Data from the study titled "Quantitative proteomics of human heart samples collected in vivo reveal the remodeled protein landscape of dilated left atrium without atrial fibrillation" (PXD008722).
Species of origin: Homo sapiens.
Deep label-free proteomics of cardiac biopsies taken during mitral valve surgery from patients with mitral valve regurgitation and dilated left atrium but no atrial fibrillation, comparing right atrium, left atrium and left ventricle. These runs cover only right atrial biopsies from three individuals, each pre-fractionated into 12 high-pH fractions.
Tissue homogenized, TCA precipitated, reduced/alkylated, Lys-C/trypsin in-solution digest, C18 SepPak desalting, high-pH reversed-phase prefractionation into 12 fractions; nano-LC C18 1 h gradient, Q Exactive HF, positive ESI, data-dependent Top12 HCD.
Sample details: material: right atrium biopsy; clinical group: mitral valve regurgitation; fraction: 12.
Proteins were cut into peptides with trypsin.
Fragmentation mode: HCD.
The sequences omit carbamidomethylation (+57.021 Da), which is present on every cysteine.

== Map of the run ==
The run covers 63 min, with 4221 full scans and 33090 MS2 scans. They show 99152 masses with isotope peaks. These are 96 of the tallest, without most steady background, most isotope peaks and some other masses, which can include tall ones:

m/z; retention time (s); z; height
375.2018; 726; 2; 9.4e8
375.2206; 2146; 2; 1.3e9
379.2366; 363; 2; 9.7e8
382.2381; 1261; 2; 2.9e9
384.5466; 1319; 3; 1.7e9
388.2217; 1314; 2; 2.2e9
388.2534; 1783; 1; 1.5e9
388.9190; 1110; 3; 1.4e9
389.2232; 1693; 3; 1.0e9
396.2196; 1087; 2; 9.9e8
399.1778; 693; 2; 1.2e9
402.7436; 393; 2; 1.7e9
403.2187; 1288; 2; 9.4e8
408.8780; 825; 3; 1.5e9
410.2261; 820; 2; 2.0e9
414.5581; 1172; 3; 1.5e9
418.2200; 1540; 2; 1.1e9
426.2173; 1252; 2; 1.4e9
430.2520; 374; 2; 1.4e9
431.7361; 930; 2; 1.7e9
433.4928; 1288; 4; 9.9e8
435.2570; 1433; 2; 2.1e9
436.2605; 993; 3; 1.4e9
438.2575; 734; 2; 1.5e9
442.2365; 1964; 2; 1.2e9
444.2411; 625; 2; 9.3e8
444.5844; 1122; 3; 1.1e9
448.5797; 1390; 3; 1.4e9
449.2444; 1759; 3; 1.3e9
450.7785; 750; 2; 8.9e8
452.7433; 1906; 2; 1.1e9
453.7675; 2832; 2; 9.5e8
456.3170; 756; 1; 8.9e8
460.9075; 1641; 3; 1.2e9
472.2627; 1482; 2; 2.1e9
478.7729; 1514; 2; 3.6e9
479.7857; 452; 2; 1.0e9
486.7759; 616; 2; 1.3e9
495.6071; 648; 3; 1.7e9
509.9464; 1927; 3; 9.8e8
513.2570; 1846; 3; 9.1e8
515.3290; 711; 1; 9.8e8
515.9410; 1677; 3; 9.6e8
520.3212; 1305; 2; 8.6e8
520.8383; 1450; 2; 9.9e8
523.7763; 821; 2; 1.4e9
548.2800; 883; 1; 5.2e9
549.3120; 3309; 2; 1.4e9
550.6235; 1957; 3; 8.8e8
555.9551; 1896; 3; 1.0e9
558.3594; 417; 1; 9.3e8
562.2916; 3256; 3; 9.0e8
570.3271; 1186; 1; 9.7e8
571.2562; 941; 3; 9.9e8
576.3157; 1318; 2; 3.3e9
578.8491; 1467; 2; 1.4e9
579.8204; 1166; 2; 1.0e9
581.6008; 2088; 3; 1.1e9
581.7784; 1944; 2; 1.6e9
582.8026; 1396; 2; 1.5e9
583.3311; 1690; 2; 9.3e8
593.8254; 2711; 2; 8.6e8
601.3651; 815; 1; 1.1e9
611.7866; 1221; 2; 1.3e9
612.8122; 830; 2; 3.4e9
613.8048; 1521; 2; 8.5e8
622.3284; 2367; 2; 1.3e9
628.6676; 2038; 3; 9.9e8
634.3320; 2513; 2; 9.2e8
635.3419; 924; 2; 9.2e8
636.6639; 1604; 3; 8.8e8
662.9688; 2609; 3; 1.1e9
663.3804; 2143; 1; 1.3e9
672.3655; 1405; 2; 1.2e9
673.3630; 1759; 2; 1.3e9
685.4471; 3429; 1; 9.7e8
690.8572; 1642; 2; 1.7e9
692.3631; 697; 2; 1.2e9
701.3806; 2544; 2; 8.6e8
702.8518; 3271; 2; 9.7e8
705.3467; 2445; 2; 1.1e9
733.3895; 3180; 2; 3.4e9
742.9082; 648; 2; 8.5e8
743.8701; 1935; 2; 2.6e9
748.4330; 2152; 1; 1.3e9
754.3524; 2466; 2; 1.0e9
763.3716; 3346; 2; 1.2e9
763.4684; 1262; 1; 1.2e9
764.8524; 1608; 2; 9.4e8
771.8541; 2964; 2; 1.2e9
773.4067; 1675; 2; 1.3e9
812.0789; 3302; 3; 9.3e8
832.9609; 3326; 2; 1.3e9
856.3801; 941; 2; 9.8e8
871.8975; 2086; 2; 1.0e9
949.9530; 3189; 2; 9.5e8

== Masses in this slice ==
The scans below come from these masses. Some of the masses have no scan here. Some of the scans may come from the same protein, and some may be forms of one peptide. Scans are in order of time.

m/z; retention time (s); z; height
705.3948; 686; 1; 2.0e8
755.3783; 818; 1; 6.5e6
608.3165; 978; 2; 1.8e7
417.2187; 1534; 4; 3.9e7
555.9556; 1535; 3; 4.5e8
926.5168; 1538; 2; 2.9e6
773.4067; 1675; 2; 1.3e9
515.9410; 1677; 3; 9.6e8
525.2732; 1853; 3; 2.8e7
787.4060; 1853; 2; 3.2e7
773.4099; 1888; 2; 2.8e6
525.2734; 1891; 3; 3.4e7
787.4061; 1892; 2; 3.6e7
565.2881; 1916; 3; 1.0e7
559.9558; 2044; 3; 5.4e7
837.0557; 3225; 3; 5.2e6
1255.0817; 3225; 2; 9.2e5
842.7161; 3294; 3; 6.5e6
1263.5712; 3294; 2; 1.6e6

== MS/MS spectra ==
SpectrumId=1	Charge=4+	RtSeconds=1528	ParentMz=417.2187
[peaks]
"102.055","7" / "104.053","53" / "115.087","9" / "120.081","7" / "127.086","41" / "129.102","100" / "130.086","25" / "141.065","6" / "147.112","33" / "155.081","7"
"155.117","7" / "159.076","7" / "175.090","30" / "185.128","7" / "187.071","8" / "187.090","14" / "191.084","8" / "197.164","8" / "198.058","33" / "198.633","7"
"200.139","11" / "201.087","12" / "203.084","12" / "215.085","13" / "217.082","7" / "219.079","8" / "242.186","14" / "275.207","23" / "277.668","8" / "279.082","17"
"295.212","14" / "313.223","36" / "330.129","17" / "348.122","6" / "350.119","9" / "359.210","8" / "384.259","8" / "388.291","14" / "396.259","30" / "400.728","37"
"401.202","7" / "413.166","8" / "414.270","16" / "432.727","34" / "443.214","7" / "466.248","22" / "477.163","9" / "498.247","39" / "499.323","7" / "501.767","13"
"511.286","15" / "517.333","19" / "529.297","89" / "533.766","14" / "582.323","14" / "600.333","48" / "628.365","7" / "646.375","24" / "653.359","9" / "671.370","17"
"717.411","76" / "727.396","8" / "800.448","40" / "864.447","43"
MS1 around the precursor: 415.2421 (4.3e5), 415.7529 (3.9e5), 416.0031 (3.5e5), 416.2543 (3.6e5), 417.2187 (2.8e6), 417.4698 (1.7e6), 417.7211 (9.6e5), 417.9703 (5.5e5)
Potential peptides:
1) KAITDAAMM(+15.99)AEELKK - 99%
Protein: Myosin-6 (MYH6, P13533) (or a close relative)
Peak identities: 102.055 is E immonium, 104.053 is M immonium, 129.102 is y1-18, 130.086 is y1-17, 147.112 is y1, 159.076 is int DA-28, 175.090 is int AM-28, 185.128 is int AI, 187.071 is int DA, 191.084 is int M(+15.99)A-28, 198.633 is b4-18^2, 200.139 is b2, 201.087 is int AE, 203.084 is int AM, 217.082 is int TD, 219.079 is int M(+15.99)A, 242.186 is int LK, 275.207 is y2, 279.082 is int MM(+15.99), 295.212 is b3-18, 313.223 is b3, 330.129 is int AEE, 348.122 is int M(+15.99)AE, 350.119 is int AMM(+15.99), 359.210 is y6^2, 388.291 is y3, 396.259 is b4-18, 400.728 is y7-64^2, 401.202 is int AITD, 414.270 is b4, 432.727 is y7^2, 443.214 is int AEEL, 466.248 is y8-64^2, 477.163 is int M(+15.99)AEE, 498.247 is y8^2, 499.323 is y4-18, 501.767 is y9-64^2, 511.286 is b5-18, 517.333 is y4, 529.297 is b5, 533.766 is y9^2, 582.323 is b6-18, 600.333 is b6, 628.365 is y5-18, 646.375 is y5, 653.359 is b7-18, 671.370 is b7, 717.411 is y6, 800.448 is y7-64, 864.447 is y7

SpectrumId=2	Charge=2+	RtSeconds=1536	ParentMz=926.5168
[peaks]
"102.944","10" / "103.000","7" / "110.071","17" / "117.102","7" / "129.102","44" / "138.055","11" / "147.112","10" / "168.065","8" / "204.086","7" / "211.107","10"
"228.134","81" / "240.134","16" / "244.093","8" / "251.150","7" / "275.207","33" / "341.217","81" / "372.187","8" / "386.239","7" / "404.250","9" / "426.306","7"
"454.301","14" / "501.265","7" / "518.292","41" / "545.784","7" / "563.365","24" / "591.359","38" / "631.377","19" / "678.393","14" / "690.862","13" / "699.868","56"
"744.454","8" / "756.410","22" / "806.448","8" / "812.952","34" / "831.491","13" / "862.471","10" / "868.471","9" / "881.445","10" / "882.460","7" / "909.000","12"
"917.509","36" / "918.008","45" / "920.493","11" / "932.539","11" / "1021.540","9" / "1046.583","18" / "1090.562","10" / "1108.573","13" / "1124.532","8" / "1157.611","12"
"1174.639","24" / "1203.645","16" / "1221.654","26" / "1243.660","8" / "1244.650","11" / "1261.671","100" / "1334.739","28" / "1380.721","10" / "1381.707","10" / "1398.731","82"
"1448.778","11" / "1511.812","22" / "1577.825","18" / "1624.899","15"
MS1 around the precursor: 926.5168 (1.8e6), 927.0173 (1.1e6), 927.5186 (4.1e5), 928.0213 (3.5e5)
Potential peptides:
1) VQLLHSQNTSLINQ(+0.98)KK - 99%
Protein: Myosin-6 (MYH6, P13533) (or a close relative)
Peak identities: 110.071 is H immonium, 129.102 is y1-18, 147.112 is y1, 211.107 is b2-17, 228.134 is b2, 244.093 is int NQ(+0.98), 251.150 is int LH, 275.207 is y2, 341.217 is b3, 372.187 is int NQ(+0.98)K, 386.239 is y3-18, 404.250 is y3, 426.306 is a4, 454.301 is b4, 501.265 is y4-17, 518.292 is y4, 545.784 is b10-18^2, 563.365 is a5, 591.359 is b5, 631.377 is y5, 678.393 is b6, 690.862 is y12-18^2, 699.868 is y12^2, 744.454 is y6, 756.410 is y13^2, 806.448 is b7, 812.952 is y14^2, 831.491 is y7, 868.471 is y15-17^2, 917.509 is precursor-18^2, 918.008 is precursor-17^2, 920.493 is b8, 932.539 is y8, 1021.540 is b9, 1046.583 is y9, 1090.562 is b10-18, 1108.573 is b10, 1157.611 is y10-17, 1174.639 is y10, 1203.645 is b11-18, 1221.654 is b11, 1243.660 is y11-18, 1244.650 is y11-17, 1261.671 is y11, 1334.739 is b12, 1380.721 is y12-18, 1381.707 is y12-17, 1398.731 is y12, 1448.778 is b13, 1511.812 is y13, 1577.825 is b14, 1624.899 is y14

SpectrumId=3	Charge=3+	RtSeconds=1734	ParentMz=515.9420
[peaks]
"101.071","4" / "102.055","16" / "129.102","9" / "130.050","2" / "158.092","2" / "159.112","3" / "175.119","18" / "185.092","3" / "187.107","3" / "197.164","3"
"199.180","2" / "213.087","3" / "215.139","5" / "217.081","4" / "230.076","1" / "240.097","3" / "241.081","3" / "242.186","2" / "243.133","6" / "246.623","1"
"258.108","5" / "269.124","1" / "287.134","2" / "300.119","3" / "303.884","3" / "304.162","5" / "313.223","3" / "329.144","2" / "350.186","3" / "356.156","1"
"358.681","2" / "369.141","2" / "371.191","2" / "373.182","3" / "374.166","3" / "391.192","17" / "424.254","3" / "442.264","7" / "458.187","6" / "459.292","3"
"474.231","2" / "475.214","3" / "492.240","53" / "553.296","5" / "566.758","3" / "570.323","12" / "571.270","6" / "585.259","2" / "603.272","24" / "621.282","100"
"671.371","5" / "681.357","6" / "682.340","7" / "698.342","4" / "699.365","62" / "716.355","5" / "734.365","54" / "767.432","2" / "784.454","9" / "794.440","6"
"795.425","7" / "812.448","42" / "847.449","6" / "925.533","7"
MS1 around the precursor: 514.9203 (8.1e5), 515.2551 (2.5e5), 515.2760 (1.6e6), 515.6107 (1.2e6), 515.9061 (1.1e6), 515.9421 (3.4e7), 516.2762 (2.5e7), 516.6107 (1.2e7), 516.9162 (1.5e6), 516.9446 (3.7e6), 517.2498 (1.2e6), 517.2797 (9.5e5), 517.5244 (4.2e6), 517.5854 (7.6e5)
Potential peptides:
1) KLAEQELIETSER - 99%
Protein: Myosin-6 (MYH6, P13533) (or a close relative)
Peak identities: 101.071 is Q immonium, 102.055 is E immonium, 158.092 is y1-17, 175.119 is y1, 215.139 is int EL-28, 217.081 is int SE, 240.097 is int EQ-18, 242.186 is b2, 243.133 is int EL, 246.623 is y4^2, 258.108 is int EQ, 287.134 is y2-17, 304.162 is y2, 313.223 is b3, 329.144 is int AEQ, 350.186 is b6^2, 358.681 is y6-18^2, 371.191 is int QEL, 373.182 is y3-18, 374.166 is y3-17, 391.192 is y3, 424.254 is b4-18, 442.264 is b4, 458.187 is int AEQE, 474.231 is y4-18, 475.214 is y4-17, 492.240 is y4, 553.296 is b5-17, 570.323 is b5, 603.272 is y5-18, 621.282 is y5, 671.371 is a6, 681.357 is b6-18, 682.340 is b6-17, 699.365 is b6, 716.355 is y6-18, 734.365 is y6, 784.454 is a7, 794.440 is b7-18, 795.425 is b7-17, 812.448 is b7, 847.449 is y7, 925.533 is b8

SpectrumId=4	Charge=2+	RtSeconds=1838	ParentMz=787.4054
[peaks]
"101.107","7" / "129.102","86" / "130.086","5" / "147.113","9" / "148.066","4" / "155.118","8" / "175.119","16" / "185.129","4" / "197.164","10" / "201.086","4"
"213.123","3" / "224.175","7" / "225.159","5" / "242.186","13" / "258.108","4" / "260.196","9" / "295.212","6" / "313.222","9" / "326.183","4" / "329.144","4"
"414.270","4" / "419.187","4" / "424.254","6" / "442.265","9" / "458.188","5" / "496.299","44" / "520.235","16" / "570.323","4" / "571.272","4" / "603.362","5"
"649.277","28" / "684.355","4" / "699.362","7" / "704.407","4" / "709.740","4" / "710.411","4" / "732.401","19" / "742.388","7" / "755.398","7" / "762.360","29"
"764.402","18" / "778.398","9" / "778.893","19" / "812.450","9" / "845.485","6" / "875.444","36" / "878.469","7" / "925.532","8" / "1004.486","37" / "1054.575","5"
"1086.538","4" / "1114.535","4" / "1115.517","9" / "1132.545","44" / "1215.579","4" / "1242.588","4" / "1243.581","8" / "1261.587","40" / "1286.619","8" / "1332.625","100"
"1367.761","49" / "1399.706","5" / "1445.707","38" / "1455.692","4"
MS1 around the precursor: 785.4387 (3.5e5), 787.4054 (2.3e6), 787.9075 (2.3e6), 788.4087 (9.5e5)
Compared with scan 3, the neutral mass is about 27.99 Da heavier. The peaks in common include scan 3's b2, b3, b4, b5, b6, b7, b8 and y1. Shifted by that mass: that scan's y3 to 419.187, y4 to 520.235, y5 to 649.277, y6 to 762.360, y7 to 875.444.
Potential peptides:
1) KLAEQELIETS(+27.99)ER - 85%
Protein: Myosin-6 (MYH6, P13533) (or a close relative)
Peak identities: 101.107 is a1, 175.119 is y1, 185.129 is int LA, 201.086 is int AE, 224.175 is b2-18, 225.159 is b2-17, 242.186 is b2, 258.108 is int EQ, 295.212 is b3-18, 313.222 is b3, 329.144 is int AEQ, 414.270 is a4, 419.187 is y3, 424.254 is b4-18, 442.265 is b4, 458.188 is int AEQE, 520.235 is y4, 570.323 is b5, 649.277 is y5, 699.362 is b6, 762.360 is y6, 778.398 is precursor-18^2, 778.893 is precursor-17^2, 812.450 is b7, 875.444 is y7, 925.532 is b8, 1004.486 is y8, 1054.575 is b9, 1114.535 is y9-18, 1115.517 is y9-17, 1132.545 is y9, 1243.581 is y10-18, 1261.587 is y10, 1332.625 is y11, 1445.707 is y12

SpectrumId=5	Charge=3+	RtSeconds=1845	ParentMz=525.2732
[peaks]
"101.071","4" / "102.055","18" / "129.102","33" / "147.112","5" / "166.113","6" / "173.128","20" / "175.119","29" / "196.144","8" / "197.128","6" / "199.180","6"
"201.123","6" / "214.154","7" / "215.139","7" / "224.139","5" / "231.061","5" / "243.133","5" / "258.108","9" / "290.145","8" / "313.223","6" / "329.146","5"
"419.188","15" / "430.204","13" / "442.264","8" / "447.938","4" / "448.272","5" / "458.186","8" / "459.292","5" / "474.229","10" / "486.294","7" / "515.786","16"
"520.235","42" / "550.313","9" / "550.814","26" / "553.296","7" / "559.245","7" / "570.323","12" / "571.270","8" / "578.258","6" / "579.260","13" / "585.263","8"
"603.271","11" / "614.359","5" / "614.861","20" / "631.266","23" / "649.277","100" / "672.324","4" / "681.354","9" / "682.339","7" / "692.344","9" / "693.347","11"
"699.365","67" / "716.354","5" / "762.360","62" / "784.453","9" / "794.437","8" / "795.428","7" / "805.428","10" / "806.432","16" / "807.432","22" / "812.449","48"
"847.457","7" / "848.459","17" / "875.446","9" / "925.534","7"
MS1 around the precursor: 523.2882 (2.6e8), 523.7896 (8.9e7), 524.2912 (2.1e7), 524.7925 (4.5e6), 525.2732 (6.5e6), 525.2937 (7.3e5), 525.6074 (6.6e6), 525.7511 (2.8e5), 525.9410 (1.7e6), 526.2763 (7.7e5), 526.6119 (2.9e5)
The same neutral mass as scan 4, in a different charge state and at about the same time. The peaks in common include scan 4's b7, b8, y1, y3, y4, y5, y6 and y7.
Potential peptides:
1) KLAEQELIETS(+27.99)ER - 85%
Protein: Myosin-6 (MYH6, P13533) (or a close relative)
Peak identities: 101.071 is Q immonium, 102.055 is E immonium, 175.119 is y1, 215.139 is int EL-28, 243.133 is int EL, 258.108 is int EQ, 313.223 is b3, 329.146 is int AEQ, 419.188 is y3, 442.264 is b4, 458.186 is int AEQE, 520.235 is y4, 553.296 is b5-17, 570.323 is b5, 631.266 is y5-18, 649.277 is y5, 681.354 is b6-18, 682.339 is b6-17, 699.365 is b6, 762.360 is y6, 784.453 is a7, 794.437 is b7-18, 795.428 is b7-17, 812.449 is b7, 875.446 is y7, 925.534 is b8

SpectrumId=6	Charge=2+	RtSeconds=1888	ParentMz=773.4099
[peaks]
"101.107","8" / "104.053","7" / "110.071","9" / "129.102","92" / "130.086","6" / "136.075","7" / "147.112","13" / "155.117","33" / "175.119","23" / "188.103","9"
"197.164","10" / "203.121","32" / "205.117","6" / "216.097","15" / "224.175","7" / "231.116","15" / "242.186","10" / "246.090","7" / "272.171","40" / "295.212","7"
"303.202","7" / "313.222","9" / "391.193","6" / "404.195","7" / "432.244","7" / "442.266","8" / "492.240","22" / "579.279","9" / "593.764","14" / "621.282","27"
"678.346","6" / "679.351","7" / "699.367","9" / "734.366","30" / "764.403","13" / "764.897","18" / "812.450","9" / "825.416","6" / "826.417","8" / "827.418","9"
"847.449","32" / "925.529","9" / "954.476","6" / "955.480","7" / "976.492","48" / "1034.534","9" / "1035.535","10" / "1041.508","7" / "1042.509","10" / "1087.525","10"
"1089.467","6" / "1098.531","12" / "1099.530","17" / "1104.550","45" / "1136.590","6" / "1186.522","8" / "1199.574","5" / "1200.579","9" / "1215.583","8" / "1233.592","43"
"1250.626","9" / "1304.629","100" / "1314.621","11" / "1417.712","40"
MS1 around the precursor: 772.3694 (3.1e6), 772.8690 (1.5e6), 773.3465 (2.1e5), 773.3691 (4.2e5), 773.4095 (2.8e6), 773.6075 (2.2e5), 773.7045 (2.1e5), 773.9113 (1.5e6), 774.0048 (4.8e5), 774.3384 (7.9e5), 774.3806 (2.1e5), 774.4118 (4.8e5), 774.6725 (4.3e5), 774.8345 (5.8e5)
Same neutral mass as scan 3, in a different charge state, but 3 min later. Recurring here: scan 3's b7, b8, y1, y3, y4, y5, y6 and y7.
Potential peptides:
1) KLAEQELIETSER - 99%
Protein: Myosin-6 (MYH6, P13533) (or a close relative)
Peak identities: 101.107 is a1, 175.119 is y1, 224.175 is b2-18, 242.186 is b2, 295.212 is b3-18, 313.222 is b3, 391.193 is y3, 442.266 is b4, 492.240 is y4, 621.282 is y5, 699.367 is b6, 734.366 is y6, 764.403 is precursor-18^2, 764.897 is precursor-17^2, 812.450 is b7, 847.449 is y7, 925.529 is b8, 976.492 is y8, 1087.525 is y9-17, 1104.550 is y9, 1215.583 is y10-18, 1233.592 is y10, 1304.629 is y11, 1417.712 is y12

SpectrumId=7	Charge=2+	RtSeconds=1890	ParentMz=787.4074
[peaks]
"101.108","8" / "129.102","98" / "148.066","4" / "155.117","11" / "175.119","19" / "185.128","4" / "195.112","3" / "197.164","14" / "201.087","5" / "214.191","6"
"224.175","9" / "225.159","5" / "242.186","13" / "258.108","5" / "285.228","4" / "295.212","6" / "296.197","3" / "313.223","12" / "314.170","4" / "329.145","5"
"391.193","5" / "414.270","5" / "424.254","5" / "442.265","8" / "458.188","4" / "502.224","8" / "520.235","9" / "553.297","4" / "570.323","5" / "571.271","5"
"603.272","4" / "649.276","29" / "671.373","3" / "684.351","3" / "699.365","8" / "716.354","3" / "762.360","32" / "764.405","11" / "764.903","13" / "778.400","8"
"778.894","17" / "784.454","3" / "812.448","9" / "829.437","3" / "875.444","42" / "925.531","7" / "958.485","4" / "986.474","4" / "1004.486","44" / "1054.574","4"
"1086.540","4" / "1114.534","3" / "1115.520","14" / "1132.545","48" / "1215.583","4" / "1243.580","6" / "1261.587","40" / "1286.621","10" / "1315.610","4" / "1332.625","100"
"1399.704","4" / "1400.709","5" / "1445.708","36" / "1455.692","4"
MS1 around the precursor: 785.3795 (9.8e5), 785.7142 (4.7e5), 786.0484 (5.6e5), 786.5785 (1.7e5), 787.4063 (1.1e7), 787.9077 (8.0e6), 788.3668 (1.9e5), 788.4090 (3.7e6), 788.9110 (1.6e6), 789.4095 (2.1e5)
Same neutral mass as scan 5, at another charge. A modification may sit on another residue here, which would move the fragments between the two sites. Shared peaks include that scan's b6, b7, b8, y1, y4, y5, y6 and y7.
Potential peptides:
1) KLAEQELIET(+27.99)SER - 85%
2) KLAEQELIETS(+27.99)ER - 5%
Protein: Myosin-6 (MYH6, P13533) (or a close relative)
Peak identities, taking the likeliest candidate: 101.108 is a1, 175.119 is y1, 185.128 is int LA, 201.087 is int AE, 214.191 is a2, 224.175 is b2-18, 225.159 is b2-17, 242.186 is b2, 258.108 is int EQ, 285.228 is a3, 295.212 is b3-18, 296.197 is b3-17, 313.223 is b3, 314.170 is int LAE, 329.145 is int AEQ, 391.193 is y3, 414.270 is a4, 424.254 is b4-18, 442.265 is b4, 458.188 is int AEQE, 502.224 is y4-18, 520.235 is y4, 553.297 is b5-17, 570.323 is b5, 649.276 is y5, 671.373 is a6, 699.365 is b6, 762.360 is y6, 778.400 is precursor-18^2, 778.894 is precursor-17^2, 784.454 is a7, 812.448 is b7, 875.444 is y7, 925.531 is b8, 986.474 is y8-18, 1004.486 is y8, 1054.574 is b9, 1114.534 is y9-18, 1115.520 is y9-17, 1132.545 is y9, 1243.580 is y10-18, 1261.587 is y10, 1332.625 is y11, 1445.708 is y12

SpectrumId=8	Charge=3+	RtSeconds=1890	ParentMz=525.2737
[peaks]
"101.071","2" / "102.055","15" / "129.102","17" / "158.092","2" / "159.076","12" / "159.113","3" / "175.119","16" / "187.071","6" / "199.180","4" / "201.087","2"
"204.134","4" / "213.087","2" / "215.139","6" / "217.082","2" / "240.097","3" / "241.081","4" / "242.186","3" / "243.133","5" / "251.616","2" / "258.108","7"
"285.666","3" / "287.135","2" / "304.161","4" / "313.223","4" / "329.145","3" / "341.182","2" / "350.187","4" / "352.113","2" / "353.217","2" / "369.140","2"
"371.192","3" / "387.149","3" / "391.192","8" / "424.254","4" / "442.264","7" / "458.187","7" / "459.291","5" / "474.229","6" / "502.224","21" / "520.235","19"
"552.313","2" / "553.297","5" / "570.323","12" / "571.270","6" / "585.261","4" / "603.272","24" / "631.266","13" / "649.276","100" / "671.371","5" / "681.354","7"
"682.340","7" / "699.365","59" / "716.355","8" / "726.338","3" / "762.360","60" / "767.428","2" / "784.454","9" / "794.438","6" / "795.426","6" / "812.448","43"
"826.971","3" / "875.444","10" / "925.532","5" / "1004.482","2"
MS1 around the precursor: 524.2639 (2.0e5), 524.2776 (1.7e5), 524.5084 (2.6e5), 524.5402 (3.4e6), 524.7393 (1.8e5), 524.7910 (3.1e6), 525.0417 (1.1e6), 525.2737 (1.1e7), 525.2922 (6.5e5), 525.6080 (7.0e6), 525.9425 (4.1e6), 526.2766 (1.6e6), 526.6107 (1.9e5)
The same neutral mass as scan 7, at another charge and at about the same time. Recurring here: that scan's b8, y1, y3, y4, y5, y6, y7 and y8.
Potential peptides:
1) KLAEQELIET(+27.99)SER - 85%
Protein: Myosin-6 (MYH6, P13533) (or a close relative)
Peak identities: 101.071 is Q immonium, 102.055 is E immonium, 158.092 is y1-17, 175.119 is y1, 201.087 is int AE, 215.139 is int EL-28, 217.082 is int T(+27.99)S, 240.097 is int EQ-18, 242.186 is b2, 243.133 is int EL, 251.616 is y4-18^2, 258.108 is int EQ, 285.666 is b5^2, 287.135 is y2-17, 304.161 is y2, 313.223 is b3, 329.145 is int AEQ, 341.182 is b6-18^2, 350.187 is b6^2, 369.140 is int EQE-18, 371.192 is int QEL, 387.149 is int EQE, 391.192 is y3, 424.254 is b4-18, 442.264 is b4, 458.187 is int AEQE, 502.224 is y4-18, 520.235 is y4, 552.313 is b5-18, 553.297 is b5-17, 570.323 is b5, 631.266 is y5-18, 649.276 is y5, 671.371 is a6, 681.354 is b6-18, 682.340 is b6-17, 699.365 is b6, 762.360 is y6, 784.454 is a7, 794.438 is b7-18, 795.426 is b7-17, 812.448 is b7, 875.444 is y7, 925.532 is b8, 1004.482 is y8

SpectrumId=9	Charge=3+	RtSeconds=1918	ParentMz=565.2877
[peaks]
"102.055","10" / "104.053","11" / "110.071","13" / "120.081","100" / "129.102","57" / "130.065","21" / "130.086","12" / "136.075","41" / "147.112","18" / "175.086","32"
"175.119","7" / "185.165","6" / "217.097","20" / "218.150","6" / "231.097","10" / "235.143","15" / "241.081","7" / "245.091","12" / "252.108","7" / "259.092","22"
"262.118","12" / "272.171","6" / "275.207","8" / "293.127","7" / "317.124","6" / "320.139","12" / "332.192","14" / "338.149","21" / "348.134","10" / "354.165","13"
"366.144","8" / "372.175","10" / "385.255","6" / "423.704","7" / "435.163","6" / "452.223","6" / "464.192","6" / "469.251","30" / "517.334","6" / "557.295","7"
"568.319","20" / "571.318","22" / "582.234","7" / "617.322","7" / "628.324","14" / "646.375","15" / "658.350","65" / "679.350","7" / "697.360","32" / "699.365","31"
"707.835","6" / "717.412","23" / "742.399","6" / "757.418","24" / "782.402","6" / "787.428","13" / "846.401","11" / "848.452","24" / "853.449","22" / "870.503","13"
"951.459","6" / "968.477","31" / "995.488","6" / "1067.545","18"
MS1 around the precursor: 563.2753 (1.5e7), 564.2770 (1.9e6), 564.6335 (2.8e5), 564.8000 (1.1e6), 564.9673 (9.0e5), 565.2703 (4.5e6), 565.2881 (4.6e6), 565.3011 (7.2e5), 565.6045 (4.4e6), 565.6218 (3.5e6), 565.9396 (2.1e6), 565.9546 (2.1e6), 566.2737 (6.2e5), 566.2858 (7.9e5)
Against scan 1, the neutral mass is about 28.00 Da heavier. Recurring here: that scan's y1, y2, y4, y5 and y6. Shifted by that mass: scan 1's b5 to 557.295, b6 to 628.324, b7 to 699.365.
Potential peptides:
1) KAIT(+27.99)DAAM(+15.99)MAEELKK - 80%
Protein: Myosin-6 (MYH6, P13533) (or a close relative), if the peptide is right
Peak identities: 102.055 is E immonium, 104.053 is M immonium, 129.102 is y1-18, 130.086 is y1-17, 147.112 is y1, 275.207 is y2, 423.704 is b8^2, 517.334 is y4, 557.295 is b5, 628.324 is b6, 646.375 is y5, 699.365 is b7, 717.412 is y6, 782.402 is b8-64, 846.401 is b8, 848.452 is y7, 995.488 is y8

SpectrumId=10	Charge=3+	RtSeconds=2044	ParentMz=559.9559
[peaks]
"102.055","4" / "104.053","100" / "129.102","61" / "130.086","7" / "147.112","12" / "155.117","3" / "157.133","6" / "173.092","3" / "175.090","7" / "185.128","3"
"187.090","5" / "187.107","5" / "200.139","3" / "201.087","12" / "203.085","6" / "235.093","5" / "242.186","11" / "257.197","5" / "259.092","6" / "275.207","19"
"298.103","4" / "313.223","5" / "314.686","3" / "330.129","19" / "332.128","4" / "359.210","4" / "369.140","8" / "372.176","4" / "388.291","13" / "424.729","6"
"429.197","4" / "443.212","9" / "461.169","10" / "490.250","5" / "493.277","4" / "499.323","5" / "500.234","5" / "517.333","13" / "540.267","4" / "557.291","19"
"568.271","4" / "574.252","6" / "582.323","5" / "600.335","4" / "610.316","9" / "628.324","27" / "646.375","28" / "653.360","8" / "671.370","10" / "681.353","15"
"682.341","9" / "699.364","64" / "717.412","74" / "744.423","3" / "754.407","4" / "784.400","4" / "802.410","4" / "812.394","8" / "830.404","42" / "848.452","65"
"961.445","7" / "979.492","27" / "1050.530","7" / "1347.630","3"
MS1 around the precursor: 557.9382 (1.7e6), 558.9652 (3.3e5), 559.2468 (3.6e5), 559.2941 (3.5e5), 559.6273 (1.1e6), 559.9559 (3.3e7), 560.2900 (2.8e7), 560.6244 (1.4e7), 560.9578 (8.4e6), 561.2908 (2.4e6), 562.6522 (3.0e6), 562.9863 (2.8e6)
Compared with scan 1, this peptide measures about 12.00 Da heavier. Shared peaks include scan 1's b3, y1, y2, y3, y4, y5, y6 and y6^2.
Potential peptides:
1) KAIT(+27.99)DAAMMAEELKK - 90%
Protein: Myosin-6 (MYH6, P13533) (or a close relative)
Peak identities: 102.055 is E immonium, 104.053 is M immonium, 129.102 is y1-18, 130.086 is y1-17, 147.112 is y1, 157.133 is int AI-28, 173.092 is int AE-28, 175.090 is int AM-28, 185.128 is int AI, 200.139 is b2, 201.087 is int AE, 203.085 is int AM, 242.186 is int LK, 257.197 is y2-18, 259.092 is int EE, 275.207 is y2, 313.223 is b3, 314.686 is y5-18^2, 330.129 is int AEE, 332.128 is int MAE, 359.210 is y6^2, 372.176 is int EEL, 388.291 is y3, 424.729 is y7^2, 429.197 is int AIT(+27.99)D, 443.212 is int AEEL, 461.169 is int MAEE, 490.250 is y8^2, 499.323 is y4-18, 517.333 is y4, 540.267 is b5-17, 557.291 is b5, 600.335 is a6, 610.316 is b6-18, 628.324 is b6, 646.375 is y5, 671.370 is a7, 681.353 is b7-18, 682.341 is b7-17, 699.364 is b7, 717.412 is y6, 802.410 is a8, 812.394 is b8-18, 830.404 is b8, 848.452 is y7, 961.445 is b9, 979.492 is y8, 1050.530 is y9, 1347.630 is y12-18

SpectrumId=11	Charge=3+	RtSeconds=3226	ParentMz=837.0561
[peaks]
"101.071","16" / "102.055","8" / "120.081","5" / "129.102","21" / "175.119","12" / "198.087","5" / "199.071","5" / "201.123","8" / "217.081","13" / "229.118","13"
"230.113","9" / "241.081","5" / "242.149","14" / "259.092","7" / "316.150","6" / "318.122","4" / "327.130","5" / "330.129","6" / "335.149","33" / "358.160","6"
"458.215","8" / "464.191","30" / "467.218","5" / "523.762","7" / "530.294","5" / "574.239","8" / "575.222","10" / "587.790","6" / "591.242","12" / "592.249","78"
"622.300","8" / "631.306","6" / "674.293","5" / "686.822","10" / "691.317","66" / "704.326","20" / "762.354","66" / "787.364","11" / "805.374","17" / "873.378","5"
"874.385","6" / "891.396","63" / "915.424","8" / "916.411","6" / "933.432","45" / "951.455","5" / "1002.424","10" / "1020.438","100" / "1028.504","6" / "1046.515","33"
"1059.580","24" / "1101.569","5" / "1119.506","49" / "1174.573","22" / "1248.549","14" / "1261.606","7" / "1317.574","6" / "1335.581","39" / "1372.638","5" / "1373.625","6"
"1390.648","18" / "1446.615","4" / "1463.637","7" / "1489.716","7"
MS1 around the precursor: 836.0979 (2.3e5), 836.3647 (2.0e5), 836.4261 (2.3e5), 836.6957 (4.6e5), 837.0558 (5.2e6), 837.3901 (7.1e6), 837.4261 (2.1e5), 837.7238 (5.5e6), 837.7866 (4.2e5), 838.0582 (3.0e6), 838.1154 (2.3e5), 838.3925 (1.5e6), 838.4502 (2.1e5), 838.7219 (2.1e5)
Potential peptides:
1) KMESDLTQLQSEVEEAVQECR - 99%
Protein: Myosin-6 (MYH6, P13533)
Peak identities: 101.071 is Q immonium, 102.055 is E immonium, 175.119 is y1, 199.071 is int ES-18, 201.123 is int DL-28, 217.081 is int ES, 229.118 is int DL, 230.113 is int TQ, 241.081 is int EE-18, 242.149 is int QL, 259.092 is int EE, 316.150 is int SDL, 318.122 is y2-17, 330.129 is int EEA, 335.149 is y2, 358.160 is int EVE, 464.191 is y3, 467.218 is b8^2, 523.762 is b9^2, 574.239 is y4-18, 575.222 is y4-17, 587.790 is b10^2, 591.242 is b5, 592.249 is y4, 622.300 is b11-18^2, 631.306 is b11^2, 674.293 is y5-17, 686.822 is b12-18^2, 691.317 is y5, 704.326 is b6, 762.354 is y6, 787.364 is b7-18, 805.374 is b7, 873.378 is y7-18, 874.385 is y7-18 M+1, 891.396 is y7, 915.424 is b8-18, 916.411 is b8-17, 933.432 is b8, 1002.424 is y8-18, 1020.438 is y8, 1028.504 is b9-18, 1046.515 is b9, 1119.506 is y9, 1174.573 is b10, 1248.549 is y10, 1261.606 is b11, 1317.574 is y11-18, 1335.581 is y11, 1372.638 is b12-18, 1373.625 is b12-17, 1390.648 is b12, 1446.615 is y12-17, 1463.637 is y12, 1489.716 is b13

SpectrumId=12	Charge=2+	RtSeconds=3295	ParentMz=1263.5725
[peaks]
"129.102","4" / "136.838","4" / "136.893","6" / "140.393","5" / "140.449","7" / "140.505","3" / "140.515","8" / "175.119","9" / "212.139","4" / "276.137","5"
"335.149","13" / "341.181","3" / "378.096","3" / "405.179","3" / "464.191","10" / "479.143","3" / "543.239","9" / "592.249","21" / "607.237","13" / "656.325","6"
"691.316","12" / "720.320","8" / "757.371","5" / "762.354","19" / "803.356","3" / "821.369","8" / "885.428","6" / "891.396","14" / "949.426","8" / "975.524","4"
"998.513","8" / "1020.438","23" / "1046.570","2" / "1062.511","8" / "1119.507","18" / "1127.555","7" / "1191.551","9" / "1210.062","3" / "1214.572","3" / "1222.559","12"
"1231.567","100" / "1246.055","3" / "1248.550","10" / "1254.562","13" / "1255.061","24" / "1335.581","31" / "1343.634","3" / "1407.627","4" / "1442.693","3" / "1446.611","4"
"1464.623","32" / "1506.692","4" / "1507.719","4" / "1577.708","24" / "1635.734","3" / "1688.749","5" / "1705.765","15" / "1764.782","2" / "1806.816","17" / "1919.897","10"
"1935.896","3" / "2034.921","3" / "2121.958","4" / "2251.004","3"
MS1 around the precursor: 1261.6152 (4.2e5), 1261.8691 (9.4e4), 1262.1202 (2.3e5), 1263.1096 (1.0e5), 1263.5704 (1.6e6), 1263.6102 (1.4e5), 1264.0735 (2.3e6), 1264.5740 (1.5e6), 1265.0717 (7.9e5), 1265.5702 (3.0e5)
Compared with scan 11, the neutral mass is about 16.98 Da heavier. Recurring here: that scan's y4, y5, y6, y7, y8, y9, y10 and y11. Shifted by that mass: that scan's b10 to 1191.551, b12 to 1407.627, b13 to 1506.692.
Potential peptides:
1) KM(+15.99)ESDLTQLQ(+0.98)SEVEEAVQECR - 99%
Protein: Myosin-6 (MYH6, P13533)
Peak identities: 175.119 is y1, 212.139 is b2-64, 276.137 is b2, 335.149 is y2, 341.181 is b3-64, 405.179 is b3, 464.191 is y3, 479.143 is int M(+15.99)ESD, 543.239 is b5-64, 592.249 is y4, 607.237 is b5, 656.325 is b6-64, 691.316 is y5, 720.320 is b6, 757.371 is b7-64, 762.354 is y6, 803.356 is b7-18, 821.369 is b7, 885.428 is b8-64, 891.396 is y7, 949.426 is b8, 998.513 is b9-64, 1020.438 is y8, 1062.511 is b9, 1119.507 is y9, 1127.555 is b10-64, 1191.551 is b10, 1231.567 is precursor-64^2, 1248.550 is y10, 1254.562 is precursor-18^2, 1255.061 is precursor-17^2, 1335.581 is y11, 1343.634 is b12-64, 1407.627 is b12, 1442.693 is b13-64, 1446.611 is y12-18, 1464.623 is y12, 1506.692 is b13, 1577.708 is y13, 1635.734 is b14, 1688.749 is y14-17, 1705.765 is y14, 1764.782 is b15, 1806.816 is y15, 1919.897 is y16, 2034.921 is y17, 2121.958 is y18, 2251.004 is y19

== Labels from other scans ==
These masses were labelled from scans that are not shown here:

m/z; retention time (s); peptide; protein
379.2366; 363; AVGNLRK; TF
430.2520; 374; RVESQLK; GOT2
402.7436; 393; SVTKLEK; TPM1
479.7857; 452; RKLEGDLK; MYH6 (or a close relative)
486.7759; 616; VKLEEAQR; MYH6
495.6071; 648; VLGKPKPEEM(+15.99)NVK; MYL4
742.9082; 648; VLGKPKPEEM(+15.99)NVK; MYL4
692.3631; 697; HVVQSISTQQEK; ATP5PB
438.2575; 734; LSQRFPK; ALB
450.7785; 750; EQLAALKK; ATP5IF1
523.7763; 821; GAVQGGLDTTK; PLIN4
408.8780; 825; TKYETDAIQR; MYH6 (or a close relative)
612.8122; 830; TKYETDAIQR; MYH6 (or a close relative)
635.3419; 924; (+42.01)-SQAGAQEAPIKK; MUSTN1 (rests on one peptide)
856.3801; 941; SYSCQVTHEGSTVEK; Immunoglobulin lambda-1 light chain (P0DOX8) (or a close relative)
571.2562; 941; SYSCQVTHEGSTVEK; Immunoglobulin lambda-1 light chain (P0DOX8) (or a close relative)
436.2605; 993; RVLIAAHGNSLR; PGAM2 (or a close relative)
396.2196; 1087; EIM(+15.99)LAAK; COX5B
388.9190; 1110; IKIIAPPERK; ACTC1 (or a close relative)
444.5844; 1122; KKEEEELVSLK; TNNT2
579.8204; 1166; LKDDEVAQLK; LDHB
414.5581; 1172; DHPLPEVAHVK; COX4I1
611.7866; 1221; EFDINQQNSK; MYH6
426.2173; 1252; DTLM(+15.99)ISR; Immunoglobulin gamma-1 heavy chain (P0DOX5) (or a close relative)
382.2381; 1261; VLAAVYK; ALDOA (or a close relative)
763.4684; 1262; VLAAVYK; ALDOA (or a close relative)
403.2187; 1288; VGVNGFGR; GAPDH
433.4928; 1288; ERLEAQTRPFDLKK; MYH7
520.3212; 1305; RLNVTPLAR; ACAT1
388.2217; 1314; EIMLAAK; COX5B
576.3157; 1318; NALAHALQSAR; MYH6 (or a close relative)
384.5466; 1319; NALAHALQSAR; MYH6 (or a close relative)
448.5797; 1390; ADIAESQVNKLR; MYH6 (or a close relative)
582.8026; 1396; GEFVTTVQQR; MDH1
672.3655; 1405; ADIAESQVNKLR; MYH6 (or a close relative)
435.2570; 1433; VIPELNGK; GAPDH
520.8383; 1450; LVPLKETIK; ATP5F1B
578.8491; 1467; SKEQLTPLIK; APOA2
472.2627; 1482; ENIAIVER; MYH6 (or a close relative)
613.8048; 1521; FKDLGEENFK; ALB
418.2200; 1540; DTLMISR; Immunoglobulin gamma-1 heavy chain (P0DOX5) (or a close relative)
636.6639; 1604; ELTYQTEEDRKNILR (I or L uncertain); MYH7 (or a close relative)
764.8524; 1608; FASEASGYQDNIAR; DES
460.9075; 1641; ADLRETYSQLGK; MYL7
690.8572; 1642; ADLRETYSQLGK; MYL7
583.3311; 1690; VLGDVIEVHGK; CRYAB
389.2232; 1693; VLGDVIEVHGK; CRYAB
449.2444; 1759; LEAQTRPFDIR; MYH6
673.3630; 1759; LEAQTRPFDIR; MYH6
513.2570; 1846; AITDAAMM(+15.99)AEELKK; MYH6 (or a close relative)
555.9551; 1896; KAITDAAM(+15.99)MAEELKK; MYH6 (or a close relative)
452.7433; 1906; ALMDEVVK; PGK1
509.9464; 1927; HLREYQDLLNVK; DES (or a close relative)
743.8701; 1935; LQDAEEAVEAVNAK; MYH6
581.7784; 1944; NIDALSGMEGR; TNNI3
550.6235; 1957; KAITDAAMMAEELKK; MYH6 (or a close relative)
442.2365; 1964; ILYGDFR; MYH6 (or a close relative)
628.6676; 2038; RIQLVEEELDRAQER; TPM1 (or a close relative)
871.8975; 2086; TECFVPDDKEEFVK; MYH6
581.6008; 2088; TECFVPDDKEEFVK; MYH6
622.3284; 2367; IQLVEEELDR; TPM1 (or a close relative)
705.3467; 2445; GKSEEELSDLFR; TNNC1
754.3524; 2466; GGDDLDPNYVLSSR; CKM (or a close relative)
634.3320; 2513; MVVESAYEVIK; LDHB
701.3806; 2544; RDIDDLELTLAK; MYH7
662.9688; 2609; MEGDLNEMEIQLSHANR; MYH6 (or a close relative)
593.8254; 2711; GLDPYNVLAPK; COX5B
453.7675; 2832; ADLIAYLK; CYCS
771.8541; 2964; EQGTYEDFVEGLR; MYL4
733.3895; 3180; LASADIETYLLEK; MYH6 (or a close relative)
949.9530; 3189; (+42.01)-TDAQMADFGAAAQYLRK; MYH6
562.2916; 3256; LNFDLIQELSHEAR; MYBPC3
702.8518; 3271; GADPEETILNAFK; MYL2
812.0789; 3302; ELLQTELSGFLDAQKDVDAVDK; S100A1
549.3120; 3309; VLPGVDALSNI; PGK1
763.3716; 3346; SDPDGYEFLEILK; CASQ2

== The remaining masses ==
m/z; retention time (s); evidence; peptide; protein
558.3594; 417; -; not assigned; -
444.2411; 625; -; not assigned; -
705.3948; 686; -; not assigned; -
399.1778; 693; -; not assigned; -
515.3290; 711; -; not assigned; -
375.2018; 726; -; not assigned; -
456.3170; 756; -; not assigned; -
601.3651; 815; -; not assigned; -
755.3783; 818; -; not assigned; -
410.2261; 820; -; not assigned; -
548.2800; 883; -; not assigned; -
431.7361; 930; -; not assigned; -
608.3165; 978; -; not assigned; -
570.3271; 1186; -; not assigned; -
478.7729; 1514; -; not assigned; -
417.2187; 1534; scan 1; KAITDAAMM(+15.99)AEELKK; MYH6 (or a close relative)
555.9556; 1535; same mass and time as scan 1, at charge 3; KAITDAAMM(+15.99)AEELKK; MYH6 (or a close relative)
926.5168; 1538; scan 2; VQLLHSQNTSLINQ(+0.98)KK; MYH6 (or a close relative)
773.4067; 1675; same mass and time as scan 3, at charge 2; KLAEQELIETSER; MYH6 (or a close relative)
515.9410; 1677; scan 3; KLAEQELIETSER; MYH6 (or a close relative)
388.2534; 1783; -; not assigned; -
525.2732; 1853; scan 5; KLAEQELIETS(+27.99)ER; MYH6 (or a close relative)
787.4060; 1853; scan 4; KLAEQELIETS(+27.99)ER; MYH6 (or a close relative)
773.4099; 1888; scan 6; KLAEQELIETSER; MYH6 (or a close relative)
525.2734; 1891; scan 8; KLAEQELIET(+27.99)SER; MYH6 (or a close relative)
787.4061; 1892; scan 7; KLAEQELIET(+27.99)SER (site uncertain); MYH6 (or a close relative)
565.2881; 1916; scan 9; KAIT(+27.99)DAAM(+15.99)MAEELKK (uncertain); MYH6 (or a close relative), if the peptide is right
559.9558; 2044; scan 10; KAIT(+27.99)DAAMMAEELKK; MYH6 (or a close relative)
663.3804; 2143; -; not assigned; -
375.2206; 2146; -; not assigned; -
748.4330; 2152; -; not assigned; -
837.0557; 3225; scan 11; KMESDLTQLQSEVEEAVQECR; MYH6
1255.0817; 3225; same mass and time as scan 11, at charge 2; KMESDLTQLQSEVEEAVQECR; MYH6
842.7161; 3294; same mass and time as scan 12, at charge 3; KM(+15.99)ESDLTQLQ(+0.98)SEVEEAVQECR; MYH6
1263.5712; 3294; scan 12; KM(+15.99)ESDLTQLQ(+0.98)SEVEEAVQECR; MYH6
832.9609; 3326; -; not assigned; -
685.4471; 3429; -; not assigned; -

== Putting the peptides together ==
- Scans 1, 2, 3, 4, 5, 6, 7, 8, 10, 11 and 12: 4 peptides of Myosin-6 (MYH6, P13533). These scans cover residues 1702-1751 and 1759-1773 of its 1939 residues. 3 of the peptides could also come from a close relative. Scan 9 may belong here too.